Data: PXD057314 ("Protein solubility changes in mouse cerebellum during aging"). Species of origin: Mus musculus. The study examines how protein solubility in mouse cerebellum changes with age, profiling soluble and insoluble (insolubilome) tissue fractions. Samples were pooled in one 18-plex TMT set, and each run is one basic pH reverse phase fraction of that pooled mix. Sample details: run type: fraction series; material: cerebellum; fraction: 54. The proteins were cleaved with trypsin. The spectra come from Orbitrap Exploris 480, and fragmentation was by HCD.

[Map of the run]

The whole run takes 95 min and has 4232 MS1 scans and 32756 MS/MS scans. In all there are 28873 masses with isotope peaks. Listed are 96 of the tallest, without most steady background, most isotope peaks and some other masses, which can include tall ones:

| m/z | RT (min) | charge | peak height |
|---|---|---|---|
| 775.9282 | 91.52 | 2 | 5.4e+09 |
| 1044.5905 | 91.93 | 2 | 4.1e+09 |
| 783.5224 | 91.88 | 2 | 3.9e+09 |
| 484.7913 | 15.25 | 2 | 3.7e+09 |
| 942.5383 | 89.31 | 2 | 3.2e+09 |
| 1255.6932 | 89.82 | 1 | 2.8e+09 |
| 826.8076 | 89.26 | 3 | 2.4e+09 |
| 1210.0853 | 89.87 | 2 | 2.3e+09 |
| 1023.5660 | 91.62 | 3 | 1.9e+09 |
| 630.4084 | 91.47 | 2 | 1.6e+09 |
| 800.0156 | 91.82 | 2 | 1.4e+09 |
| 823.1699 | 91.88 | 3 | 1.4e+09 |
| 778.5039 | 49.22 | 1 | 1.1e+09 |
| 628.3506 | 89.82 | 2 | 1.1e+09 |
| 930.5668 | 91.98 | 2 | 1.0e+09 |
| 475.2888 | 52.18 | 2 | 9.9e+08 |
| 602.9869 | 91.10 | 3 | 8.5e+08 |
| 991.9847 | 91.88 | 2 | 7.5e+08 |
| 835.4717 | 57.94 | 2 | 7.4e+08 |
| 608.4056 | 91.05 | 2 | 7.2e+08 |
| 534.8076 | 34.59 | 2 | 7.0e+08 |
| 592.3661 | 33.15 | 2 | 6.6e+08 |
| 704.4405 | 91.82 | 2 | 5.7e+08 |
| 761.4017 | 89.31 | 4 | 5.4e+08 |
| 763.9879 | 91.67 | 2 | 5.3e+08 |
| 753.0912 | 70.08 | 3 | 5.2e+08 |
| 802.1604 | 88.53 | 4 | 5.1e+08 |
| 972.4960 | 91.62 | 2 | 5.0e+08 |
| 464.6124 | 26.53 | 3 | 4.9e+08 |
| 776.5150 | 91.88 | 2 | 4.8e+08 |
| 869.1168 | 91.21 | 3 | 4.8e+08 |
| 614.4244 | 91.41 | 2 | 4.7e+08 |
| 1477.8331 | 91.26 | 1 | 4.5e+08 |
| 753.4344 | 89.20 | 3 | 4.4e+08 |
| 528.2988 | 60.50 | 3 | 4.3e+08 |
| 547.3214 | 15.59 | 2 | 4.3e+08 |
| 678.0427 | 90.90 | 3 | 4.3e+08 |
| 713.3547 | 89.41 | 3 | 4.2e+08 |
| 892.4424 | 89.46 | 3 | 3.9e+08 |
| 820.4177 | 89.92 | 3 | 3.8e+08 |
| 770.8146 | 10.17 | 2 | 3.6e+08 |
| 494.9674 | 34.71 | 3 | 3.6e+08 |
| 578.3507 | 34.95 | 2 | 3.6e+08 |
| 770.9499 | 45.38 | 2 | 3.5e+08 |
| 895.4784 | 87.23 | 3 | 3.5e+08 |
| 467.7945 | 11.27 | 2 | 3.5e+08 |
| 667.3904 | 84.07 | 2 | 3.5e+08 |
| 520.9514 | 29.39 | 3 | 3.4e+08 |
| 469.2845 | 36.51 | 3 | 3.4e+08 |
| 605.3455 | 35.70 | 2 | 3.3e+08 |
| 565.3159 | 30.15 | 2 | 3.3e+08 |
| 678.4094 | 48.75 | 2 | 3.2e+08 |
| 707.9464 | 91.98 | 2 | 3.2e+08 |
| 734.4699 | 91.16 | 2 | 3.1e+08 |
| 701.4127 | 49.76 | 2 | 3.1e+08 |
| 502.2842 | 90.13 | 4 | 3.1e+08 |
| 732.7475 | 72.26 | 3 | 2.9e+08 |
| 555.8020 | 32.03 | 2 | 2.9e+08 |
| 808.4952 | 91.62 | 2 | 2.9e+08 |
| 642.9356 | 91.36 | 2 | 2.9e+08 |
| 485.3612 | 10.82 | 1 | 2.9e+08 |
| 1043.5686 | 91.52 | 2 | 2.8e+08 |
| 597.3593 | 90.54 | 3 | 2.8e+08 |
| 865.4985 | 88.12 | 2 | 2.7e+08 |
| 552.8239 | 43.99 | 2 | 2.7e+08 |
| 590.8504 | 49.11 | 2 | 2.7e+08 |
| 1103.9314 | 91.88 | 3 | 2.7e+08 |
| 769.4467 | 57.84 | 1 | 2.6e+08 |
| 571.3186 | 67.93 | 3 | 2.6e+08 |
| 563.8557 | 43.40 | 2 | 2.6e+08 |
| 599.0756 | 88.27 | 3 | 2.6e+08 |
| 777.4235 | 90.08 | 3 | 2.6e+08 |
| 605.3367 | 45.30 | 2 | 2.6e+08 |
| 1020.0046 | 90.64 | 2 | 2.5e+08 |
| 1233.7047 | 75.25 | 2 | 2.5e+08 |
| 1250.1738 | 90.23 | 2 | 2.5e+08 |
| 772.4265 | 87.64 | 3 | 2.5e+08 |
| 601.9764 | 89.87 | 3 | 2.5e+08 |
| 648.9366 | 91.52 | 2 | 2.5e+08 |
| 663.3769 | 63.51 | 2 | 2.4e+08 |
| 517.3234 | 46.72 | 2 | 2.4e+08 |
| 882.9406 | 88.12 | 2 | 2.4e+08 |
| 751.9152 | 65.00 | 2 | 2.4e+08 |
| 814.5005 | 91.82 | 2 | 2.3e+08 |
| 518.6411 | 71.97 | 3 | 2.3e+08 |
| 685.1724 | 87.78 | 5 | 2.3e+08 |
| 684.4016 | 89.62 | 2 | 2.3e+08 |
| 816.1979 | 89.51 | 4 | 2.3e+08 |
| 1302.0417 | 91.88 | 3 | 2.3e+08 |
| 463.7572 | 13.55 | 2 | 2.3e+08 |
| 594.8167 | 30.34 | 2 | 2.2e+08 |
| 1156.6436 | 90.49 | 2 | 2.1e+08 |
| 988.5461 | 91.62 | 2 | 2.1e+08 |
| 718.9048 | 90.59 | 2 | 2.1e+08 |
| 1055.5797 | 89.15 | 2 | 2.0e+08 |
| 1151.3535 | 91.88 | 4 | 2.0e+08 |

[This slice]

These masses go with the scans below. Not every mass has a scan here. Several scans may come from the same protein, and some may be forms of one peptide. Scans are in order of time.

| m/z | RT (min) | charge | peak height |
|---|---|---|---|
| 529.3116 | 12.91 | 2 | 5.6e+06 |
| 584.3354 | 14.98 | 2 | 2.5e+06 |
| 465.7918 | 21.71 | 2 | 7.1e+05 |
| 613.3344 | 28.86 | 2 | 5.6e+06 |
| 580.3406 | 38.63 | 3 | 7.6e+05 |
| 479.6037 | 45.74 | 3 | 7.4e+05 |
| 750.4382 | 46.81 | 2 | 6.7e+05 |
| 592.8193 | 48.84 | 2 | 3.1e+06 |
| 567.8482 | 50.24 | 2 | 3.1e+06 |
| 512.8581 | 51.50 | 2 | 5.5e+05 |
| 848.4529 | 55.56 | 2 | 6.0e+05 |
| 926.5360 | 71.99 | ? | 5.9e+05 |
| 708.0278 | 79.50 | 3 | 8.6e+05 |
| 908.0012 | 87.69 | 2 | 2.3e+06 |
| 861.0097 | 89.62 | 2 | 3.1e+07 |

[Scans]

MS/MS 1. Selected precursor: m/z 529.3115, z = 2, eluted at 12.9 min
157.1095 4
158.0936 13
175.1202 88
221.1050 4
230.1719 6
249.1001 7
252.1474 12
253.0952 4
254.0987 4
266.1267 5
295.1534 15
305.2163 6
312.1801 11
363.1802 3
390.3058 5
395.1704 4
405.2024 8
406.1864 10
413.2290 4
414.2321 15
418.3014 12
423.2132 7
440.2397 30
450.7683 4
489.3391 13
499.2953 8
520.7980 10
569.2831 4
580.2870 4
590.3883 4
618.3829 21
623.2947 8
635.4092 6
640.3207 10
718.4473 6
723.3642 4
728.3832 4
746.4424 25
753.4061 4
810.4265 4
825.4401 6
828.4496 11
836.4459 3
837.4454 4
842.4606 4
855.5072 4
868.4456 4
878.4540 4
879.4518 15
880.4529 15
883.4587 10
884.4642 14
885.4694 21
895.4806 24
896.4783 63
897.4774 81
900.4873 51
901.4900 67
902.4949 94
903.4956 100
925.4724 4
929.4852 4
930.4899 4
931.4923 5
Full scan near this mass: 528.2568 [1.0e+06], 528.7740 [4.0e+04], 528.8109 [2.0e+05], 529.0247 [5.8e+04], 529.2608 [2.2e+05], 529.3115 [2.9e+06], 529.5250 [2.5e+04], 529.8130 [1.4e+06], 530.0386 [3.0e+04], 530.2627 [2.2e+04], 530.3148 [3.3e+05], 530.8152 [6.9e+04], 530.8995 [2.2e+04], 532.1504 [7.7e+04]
Labelled peaks: 157.11 (y1-H2O), 158.09 (y1-NH3), 175.12 (y1), 266.13 (internal GAH), 295.15 (y2-NH3), 305.22 (tag ion), 312.18 (y2), 390.31 (a1), 395.17 (internal EGAH), 418.30 (b1), 423.21 (y4-NH3), 440.24 (y4), 489.34 (b2), 520.80 (p-NH3^2), 569.28 (y5), 590.39 (a3), 618.38 (b3), 623.29 (y6-NH3), 640.32 (y6), 718.45 (a5), 746.44 (b5)
Assignment: [+304.2071]-LAEGAHR, toss-up, 45%; [+304.2071]-LEAGAHR, long shot, 30%

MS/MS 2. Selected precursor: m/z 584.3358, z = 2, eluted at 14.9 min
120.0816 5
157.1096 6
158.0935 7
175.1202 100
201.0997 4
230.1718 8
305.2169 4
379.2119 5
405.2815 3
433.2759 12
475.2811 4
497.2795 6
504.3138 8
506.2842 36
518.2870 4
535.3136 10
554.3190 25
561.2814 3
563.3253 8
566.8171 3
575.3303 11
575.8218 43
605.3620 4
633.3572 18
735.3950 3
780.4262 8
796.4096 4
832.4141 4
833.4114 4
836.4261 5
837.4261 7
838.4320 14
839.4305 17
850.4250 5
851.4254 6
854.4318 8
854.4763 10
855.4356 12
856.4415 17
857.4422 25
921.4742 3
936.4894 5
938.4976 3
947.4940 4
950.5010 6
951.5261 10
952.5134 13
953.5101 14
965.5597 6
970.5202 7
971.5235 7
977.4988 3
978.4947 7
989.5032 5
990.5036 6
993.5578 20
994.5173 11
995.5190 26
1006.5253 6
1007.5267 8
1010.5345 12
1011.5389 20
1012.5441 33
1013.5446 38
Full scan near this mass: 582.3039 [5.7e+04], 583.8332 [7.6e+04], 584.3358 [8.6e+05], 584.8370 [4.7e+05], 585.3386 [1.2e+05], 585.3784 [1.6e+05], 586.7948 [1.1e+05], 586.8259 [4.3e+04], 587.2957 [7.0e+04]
Labelled peaks: 120.08 (immonium F), 157.11 (y1-H2O), 158.09 (y1-NH3), 175.12 (y1), 305.22 (tag ion), 405.28 (a1), 433.28 (b1), 497.28 (b6^2), 504.31 (b2), 518.29 (y4-NH3), 535.31 (y4), 575.33 (p-H2O^2), 575.82 (p-NH3^2), 605.36 (a3), 633.36 (b3), 735.40 (y6), 780.43 (b4), 965.56 (a6), 993.56 (b6)
Assignment: [+304.2071]-QAEFGRR, near certain, 99%
From: Putative adenosylhomocysteinase 3 (Ahcyl2, Q68FL4) (or a close relative)

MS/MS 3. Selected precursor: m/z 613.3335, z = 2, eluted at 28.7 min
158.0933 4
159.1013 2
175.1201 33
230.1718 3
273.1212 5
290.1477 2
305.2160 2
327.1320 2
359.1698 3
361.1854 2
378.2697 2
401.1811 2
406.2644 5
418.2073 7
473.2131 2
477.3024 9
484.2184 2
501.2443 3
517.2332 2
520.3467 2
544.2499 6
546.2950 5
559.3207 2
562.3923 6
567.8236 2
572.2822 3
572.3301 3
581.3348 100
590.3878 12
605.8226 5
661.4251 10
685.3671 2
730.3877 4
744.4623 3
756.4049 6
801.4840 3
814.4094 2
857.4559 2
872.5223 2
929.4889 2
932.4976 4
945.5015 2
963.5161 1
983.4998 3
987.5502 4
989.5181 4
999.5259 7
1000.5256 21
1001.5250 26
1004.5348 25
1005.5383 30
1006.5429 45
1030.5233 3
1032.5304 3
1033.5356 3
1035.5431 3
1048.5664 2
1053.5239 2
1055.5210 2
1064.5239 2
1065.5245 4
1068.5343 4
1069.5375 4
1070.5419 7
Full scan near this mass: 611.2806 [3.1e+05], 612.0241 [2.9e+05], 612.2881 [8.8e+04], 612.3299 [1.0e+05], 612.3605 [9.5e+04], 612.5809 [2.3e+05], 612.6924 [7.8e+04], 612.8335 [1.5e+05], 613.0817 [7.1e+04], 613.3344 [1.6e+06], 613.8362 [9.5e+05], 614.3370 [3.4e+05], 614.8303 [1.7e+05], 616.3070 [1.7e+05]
Labelled peaks: 158.09 (y1-NH3), 175.12 (y1), 273.12 (y2-NH3), 290.15 (y2), 305.22 (tag ion), 361.19 (y3), 378.27 (a1), 401.18 (y4-NH3), 406.26 (b1), 418.21 (y4), 477.30 (b2), 501.24 (y5-CH4SO), 562.39 (a3), 572.28 (y6-CH4SO), 581.33 (p-CH4SO^2), 590.39 (b3), 661.43 (b4), 685.37 (y7-CH4SO), 744.46 (b5-CH4SO), 756.40 (y8-CH4SO), 801.48 (b6-CH4SO), 872.52 (b7-CH4SO), 987.55 (b8-CH4SO), 1033.54 (b8-H2O)
Assignment: [+304.2071]-TALAM[+15.9949]GADR, near certain, 99%
From: Electron transfer flavoprotein subunit beta (Etfb, Q9DCW4)

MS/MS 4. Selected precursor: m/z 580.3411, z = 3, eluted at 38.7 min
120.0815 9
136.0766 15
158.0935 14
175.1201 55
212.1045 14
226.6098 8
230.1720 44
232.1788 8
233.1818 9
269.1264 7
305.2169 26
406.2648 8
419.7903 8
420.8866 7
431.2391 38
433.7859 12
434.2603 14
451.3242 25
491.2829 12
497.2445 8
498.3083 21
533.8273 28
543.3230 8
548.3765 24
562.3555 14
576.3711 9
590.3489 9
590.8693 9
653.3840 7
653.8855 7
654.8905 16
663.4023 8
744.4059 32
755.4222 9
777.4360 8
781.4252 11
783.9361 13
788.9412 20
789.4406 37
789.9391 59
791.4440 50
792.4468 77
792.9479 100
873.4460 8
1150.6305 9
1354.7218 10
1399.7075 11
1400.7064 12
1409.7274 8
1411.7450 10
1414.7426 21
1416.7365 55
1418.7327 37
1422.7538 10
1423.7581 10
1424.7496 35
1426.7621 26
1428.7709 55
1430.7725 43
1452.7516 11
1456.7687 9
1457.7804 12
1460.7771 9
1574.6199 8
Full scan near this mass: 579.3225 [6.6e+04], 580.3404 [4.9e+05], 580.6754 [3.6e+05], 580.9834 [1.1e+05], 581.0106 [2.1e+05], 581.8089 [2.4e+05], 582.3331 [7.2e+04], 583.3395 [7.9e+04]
Labelled peaks: 158.09 (y1-NH3), 175.12 (y1), 305.22 (tag ion), 406.26 (a1), 431.24 (y3), 433.79 (b2^2), 434.26 (b1), 498.31 (b3^2), 533.83 (b4^2), 653.38 (y8^2), 653.89 (y8^2 isotope), 654.89 (b6^2), 744.41 (y6), 873.45 (y7)
Assignment: [+304.2071]-EK[+304.2071]EALEQQR, near certain, 99%
From: SWI/SNF complex subunit SMARCC1 (Smarcc1, P97496)

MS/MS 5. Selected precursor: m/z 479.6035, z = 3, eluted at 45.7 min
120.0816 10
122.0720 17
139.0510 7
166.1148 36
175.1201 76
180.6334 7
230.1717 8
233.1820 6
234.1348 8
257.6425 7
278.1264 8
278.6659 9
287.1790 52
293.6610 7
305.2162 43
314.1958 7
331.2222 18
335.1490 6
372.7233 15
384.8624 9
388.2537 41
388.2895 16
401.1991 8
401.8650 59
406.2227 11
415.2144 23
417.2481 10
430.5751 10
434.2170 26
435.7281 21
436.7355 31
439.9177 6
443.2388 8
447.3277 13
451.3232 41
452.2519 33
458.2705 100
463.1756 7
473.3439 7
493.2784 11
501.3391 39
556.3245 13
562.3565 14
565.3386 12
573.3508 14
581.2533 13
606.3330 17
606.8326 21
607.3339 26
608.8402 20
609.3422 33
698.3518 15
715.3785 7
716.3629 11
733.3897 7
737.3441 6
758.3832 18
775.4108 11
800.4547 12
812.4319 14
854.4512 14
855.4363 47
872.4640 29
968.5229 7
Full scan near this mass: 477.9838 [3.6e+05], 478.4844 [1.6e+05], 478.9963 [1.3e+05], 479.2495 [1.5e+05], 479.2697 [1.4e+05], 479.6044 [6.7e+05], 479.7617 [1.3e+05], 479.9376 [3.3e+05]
Labelled peaks: 166.11 (y2^2), 175.12 (y1), 278.67 (y4-NH3^2), 287.18 (y4^2), 305.22 (tag ion), 314.20 (y2-NH3), 331.22 (y2), 436.74 (y7^2), 443.24 (y3-NH3), 452.25 (b1), 458.27 (p-CH4SO^3), 493.28 (y8^2), 501.34 (b2-CH4SO), 556.32 (y4-NH3), 565.34 (b2), 573.35 (y4), 698.35 (internal PSDLER), 758.38 (y6-NH3), 775.41 (y6), 800.45 (b5-CH4SO), 854.45 (y7-H2O), 855.44 (y7-NH3), 872.46 (y7), 968.52 (y8-NH3)
Assignment: [+304.2071]-M[+15.9949]IPSDLERR, near certain, 99%
From: Glutamate decarboxylase 2 (Gad2, P48320)

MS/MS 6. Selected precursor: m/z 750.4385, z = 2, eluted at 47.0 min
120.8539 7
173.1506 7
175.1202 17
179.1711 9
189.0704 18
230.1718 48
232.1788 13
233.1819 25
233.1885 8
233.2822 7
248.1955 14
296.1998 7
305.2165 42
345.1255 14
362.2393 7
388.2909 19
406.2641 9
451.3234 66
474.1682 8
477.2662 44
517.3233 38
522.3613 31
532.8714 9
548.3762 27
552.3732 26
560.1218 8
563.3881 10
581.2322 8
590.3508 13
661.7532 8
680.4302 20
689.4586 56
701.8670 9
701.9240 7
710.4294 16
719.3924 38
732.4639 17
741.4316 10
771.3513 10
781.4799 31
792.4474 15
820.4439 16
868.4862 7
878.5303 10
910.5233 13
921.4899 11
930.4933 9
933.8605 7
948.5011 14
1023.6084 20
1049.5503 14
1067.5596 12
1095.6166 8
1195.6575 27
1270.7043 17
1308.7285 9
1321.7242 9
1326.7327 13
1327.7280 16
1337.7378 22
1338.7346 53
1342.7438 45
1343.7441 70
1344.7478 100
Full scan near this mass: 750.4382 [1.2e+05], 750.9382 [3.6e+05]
Labelled peaks: 305.22 (tag ion), 362.24 (b1), 451.32 (y1), 477.27 (b2), 552.37 (y2), 590.35 (b3), 680.43 (y3), 719.39 (b4), 741.43 (p-H2O^2), 781.48 (y4), 792.45 (a5), 820.44 (b5), 910.52 (y5), 930.49 (b6-H2O), 948.50 (b6), 1023.61 (y6), 1049.55 (b7)
Assignment: [+304.2071]-GDLETQTK[+304.2071], near certain, 99%
From: CAP-GLY domain containing linker protein 1 (Clip1, D3Z2Z1)

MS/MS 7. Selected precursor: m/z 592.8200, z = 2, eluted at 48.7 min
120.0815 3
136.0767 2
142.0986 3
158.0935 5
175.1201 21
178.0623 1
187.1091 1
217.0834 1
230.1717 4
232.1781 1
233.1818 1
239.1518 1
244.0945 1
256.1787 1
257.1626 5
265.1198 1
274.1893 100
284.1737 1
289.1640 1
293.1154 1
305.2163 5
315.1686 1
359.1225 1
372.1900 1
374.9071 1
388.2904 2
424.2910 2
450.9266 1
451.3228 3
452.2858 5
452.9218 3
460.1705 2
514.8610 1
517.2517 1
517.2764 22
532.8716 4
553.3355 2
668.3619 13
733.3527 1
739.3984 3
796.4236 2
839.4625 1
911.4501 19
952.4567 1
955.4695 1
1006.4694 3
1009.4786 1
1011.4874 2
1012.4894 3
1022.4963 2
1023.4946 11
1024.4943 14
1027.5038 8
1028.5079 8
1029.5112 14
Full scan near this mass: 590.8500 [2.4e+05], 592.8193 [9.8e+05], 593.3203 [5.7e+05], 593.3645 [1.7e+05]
Labelled peaks: 120.08 (immonium F), 158.09 (y1-NH3), 175.12 (y1), 217.08 (internal TD), 244.09 (internal DAG), 256.18 (y2-H2O), 257.16 (y2-NH3), 274.19 (y2), 305.22 (tag ion), 359.12 (internal DAGD), 372.19 (y3-NH3), 424.29 (a1), 452.29 (b1), 517.28 (y5), 553.34 (b2), 668.36 (b3), 733.35 (y7), 739.40 (b4), 796.42 (b5), 911.45 (b6)
Assignment: [+304.2071]-FTDAGDVR, near certain, 99%
From: VPS10 domain-containing receptor SorCS2 (Sorcs2, Q9EPR5)

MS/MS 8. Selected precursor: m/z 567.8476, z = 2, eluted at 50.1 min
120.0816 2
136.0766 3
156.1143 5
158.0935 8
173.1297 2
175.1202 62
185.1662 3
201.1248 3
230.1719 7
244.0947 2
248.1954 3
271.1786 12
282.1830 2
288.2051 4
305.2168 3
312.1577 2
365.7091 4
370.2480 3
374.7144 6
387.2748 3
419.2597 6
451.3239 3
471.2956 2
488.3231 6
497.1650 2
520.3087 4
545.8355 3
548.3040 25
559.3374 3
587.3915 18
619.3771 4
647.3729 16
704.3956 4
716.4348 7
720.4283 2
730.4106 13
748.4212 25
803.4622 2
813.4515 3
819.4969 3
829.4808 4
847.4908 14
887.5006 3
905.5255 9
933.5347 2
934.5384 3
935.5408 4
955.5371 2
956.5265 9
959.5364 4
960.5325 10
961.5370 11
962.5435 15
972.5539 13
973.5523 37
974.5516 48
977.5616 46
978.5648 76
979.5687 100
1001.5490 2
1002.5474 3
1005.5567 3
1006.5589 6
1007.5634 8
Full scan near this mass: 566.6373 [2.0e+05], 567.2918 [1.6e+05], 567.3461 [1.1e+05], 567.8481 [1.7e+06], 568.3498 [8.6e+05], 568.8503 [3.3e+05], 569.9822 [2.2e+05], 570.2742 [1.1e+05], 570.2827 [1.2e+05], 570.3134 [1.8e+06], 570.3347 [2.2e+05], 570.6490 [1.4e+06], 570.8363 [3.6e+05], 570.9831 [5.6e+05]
Labelled peaks: 158.09 (y1-NH3), 175.12 (y1), 271.18 (y2-NH3), 288.21 (y2), 305.22 (tag ion), 370.25 (y3-NH3), 387.27 (y3), 419.26 (b1), 471.30 (y4-NH3), 488.32 (y4), 520.31 (a2), 548.30 (b2), 559.34 (p-NH3^2), 587.39 (y5), 619.38 (a3), 647.37 (b3), 716.43 (y6), 720.43 (a4), 730.41 (b4-H2O), 748.42 (b4), 819.50 (a5), 829.48 (b5-H2O), 847.49 (b5)
Assignment: [+304.2071]-NEVTVLR, near certain, 99%
From: CAP-GLY domain containing linker protein 1 (Clip1, D3Z2Z1)

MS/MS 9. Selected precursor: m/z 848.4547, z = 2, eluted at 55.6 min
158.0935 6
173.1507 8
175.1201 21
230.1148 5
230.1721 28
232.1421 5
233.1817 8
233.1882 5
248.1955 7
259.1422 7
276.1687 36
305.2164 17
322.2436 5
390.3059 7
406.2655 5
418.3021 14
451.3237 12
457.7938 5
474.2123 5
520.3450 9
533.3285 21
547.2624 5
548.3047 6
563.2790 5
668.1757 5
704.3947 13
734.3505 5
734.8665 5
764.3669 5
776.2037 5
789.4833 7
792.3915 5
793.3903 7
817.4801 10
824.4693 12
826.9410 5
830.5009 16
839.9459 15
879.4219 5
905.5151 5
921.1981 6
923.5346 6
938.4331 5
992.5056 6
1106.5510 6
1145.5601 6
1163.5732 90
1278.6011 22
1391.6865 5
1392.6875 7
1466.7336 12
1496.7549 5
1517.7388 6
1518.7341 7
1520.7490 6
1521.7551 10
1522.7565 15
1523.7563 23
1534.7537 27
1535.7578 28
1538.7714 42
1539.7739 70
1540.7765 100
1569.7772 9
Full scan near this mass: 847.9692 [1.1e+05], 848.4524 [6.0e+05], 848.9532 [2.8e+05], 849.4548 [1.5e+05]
Labelled peaks: 158.09 (y1-NH3), 175.12 (y1), 259.14 (y2-NH3), 276.17 (y2), 305.22 (tag ion), 390.31 (a1), 418.30 (b1), 533.33 (b2), 563.28 (y5), 704.39 (b4), 789.48 (a5), 792.39 (y7), 817.48 (b5), 839.95 (p-NH3^2), 879.42 (y8), 992.51 (y9), 1106.55 (y10), 1145.56 (y11-H2O), 1163.57 (y11), 1278.60 (y12)
Assignment: [+304.2071]-LDGNLSTQTGETR, near certain, 99%
From: Tubulin-specific chaperone D (Tbcd, Q8BYA0)

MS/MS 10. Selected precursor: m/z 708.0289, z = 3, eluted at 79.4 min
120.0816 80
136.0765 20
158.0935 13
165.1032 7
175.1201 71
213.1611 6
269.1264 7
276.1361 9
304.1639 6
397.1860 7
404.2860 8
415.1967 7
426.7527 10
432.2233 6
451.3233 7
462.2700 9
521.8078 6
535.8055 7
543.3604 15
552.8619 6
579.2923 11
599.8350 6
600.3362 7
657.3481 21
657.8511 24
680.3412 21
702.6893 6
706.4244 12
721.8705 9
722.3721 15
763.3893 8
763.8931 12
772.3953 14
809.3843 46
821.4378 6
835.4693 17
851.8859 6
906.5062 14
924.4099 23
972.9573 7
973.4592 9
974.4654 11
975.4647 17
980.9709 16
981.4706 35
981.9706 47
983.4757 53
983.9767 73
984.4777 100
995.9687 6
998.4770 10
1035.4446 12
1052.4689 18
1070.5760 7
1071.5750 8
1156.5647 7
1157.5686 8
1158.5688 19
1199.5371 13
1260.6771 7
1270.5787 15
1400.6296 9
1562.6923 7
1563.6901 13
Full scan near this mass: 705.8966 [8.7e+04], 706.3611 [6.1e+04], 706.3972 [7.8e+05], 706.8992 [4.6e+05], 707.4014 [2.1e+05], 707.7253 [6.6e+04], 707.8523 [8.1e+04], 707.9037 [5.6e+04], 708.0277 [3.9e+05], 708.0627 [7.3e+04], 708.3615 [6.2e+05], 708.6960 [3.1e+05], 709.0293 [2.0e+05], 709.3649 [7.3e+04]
Labelled peaks: 120.08 (immonium F), 136.08 (immonium Y), 158.09 (y1-NH3), 175.12 (y1), 276.14 (internal FQ), 304.16 (y2), 404.29 (b1), 415.20 (y3-NH3), 426.75 (b4^2), 432.22 (y3), 462.27 (b5^2), 535.81 (b6^2), 543.36 (b2-NH3), 579.29 (y4), 599.84 (b7^2), 600.34 (b7^2 isotope), 657.35 (b8^2), 657.85 (b8^2 isotope), 680.34 (y5), 706.42 (b3-NH3), 721.87 (b9^2), 763.39 (b10-H2O^2), 763.89 (b10-H2O^2 isotope), 772.40 (b10^2), 809.38 (y6), 835.47 (b4-NH3), 906.51 (b5-NH3), 924.41 (y7), 1035.44 (y8-NH3), 1052.47 (y8), 1199.54 (y9), 1270.58 (y10), 1562.69 (y12)
Assignment: [+304.2071]-VRYEAFQDETFQER, near certain, 99%
From: Hephaestin (Heph, Q9Z0Z4)

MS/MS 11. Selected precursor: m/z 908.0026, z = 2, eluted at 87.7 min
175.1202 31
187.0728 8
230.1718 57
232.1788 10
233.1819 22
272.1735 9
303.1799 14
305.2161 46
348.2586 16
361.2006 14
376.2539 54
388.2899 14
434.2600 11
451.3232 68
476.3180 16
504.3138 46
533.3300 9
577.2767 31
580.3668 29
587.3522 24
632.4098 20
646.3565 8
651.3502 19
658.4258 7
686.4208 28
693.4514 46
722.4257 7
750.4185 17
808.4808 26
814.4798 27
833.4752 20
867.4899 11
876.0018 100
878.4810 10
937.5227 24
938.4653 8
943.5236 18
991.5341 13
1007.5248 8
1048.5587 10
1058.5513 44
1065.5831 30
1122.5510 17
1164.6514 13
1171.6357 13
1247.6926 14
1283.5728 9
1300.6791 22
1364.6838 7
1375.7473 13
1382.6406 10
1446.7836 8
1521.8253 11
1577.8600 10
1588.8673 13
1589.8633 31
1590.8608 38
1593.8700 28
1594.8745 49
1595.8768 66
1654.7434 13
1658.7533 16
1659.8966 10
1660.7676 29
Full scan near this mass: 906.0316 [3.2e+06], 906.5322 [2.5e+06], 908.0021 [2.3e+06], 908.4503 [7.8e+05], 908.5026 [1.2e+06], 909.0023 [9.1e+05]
Labelled peaks: 305.22 (tag ion), 348.26 (a1), 376.25 (b1), 451.32 (y1), 476.32 (a2), 504.31 (b2), 580.37 (y2), 587.35 (b3-CH4SO), 651.35 (b3), 686.42 (b4-CH4SO), 693.45 (y3), 722.43 (a4), 750.42 (b4), 808.48 (y4), 814.48 (b5-CH4SO), 876.00 (p-CH4SO^2), 878.48 (b5), 937.52 (y5), 943.52 (b6-CH4SO), 1007.52 (b6), 1048.56 (y6-NH3), 1058.55 (b7-CH4SO), 1065.58 (y6), 1122.55 (b7), 1164.65 (y7), 1171.64 (b8-CH4SO), 1247.69 (y8-CH4SO), 1300.68 (b9-CH4SO), 1364.68 (b9), 1375.75 (y9-CH4SO)
Assignment: [+304.2071]-AQM[+15.9949]VQEDLEK[+304.2071], near certain, 99%
From: Moesin (Msn, P26041)

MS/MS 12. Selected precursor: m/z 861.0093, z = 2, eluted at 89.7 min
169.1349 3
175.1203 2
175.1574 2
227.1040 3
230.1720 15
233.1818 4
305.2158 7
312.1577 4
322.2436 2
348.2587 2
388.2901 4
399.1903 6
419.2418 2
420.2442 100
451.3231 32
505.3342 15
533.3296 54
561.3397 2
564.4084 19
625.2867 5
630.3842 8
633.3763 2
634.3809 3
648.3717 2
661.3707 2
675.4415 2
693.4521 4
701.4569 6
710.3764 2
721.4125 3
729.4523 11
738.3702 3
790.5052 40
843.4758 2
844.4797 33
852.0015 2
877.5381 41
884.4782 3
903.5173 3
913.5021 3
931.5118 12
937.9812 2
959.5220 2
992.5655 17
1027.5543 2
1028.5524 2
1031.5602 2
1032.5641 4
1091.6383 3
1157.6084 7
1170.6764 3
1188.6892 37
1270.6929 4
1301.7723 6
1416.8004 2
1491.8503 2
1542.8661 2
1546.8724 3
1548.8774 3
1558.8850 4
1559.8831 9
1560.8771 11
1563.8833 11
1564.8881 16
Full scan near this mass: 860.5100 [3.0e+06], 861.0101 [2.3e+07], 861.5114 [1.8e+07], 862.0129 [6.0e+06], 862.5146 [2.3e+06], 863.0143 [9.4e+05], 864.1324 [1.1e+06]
Labelled peaks: 227.10 (internal PE), 305.22 (tag ion), 312.16 (internal PVD), 399.19 (internal PVDS), 420.24 (b1), 451.32 (y1), 505.33 (a2), 533.33 (b2), 564.41 (y2), 625.29 (internal PVDSPE), 630.38 (b3), 675.44 (y3-H2O), 693.45 (y3), 701.46 (a4), 729.45 (b4), 790.51 (y4), 844.48 (b5), 852.00 (p-H2O^2), 877.54 (y5), 903.52 (a6), 913.50 (b6-H2O), 931.51 (b6), 992.57 (y6), 1091.64 (y7), 1157.61 (b8), 1170.68 (y8-H2O), 1188.69 (y8), 1270.69 (b9), 1301.77 (y9)
Assignment: [+304.2071]-DIPVDSPELK[+304.2071], near certain, 99%
From: Kininogen-1 (Kng1, O08677)

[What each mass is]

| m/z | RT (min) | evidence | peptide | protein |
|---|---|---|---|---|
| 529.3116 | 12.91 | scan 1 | [+304.2071]-LAEGAHR (only a guess) | - |
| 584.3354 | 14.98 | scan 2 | [+304.2071]-QAEFGRR | Ahcyl2 (or a close relative) |
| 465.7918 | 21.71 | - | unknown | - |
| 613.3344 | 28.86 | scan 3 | [+304.2071]-TALAM[+15.9949]GADR | Etfb |
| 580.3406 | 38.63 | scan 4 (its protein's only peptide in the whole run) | [+304.2071]-EK[+304.2071]EALEQQR | Smarcc1 (rests on one peptide) |
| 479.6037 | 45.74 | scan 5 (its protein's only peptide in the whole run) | [+304.2071]-M[+15.9949]IPSDLERR | Gad2 (rests on one peptide) |
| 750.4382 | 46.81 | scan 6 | [+304.2071]-GDLETQTK[+304.2071] | Clip1 |
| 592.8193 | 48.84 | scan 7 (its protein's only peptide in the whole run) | [+304.2071]-FTDAGDVR | Sorcs2 (rests on one peptide) |
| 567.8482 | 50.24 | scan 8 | [+304.2071]-NEVTVLR | Clip1 |
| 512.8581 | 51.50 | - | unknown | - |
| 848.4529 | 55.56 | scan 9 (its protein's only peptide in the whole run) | [+304.2071]-LDGNLSTQTGETR | Tbcd (rests on one peptide) |
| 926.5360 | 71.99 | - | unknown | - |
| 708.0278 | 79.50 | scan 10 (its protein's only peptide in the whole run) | [+304.2071]-VRYEAFQDETFQER | Heph (rests on one peptide) |
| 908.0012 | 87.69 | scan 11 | [+304.2071]-AQM[+15.9949]VQEDLEK[+304.2071] | Msn |
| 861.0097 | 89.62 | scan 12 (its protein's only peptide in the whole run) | [+304.2071]-DIPVDSPELK[+304.2071] | Kng1 (rests on one peptide) |

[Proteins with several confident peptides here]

- Scans 6 and 8: 2 peptides of CAP-GLY domain containing linker protein 1 (Clip1, D3Z2Z1). These scans cover residues 452-459 and 1242-1248 of its 1426 residues.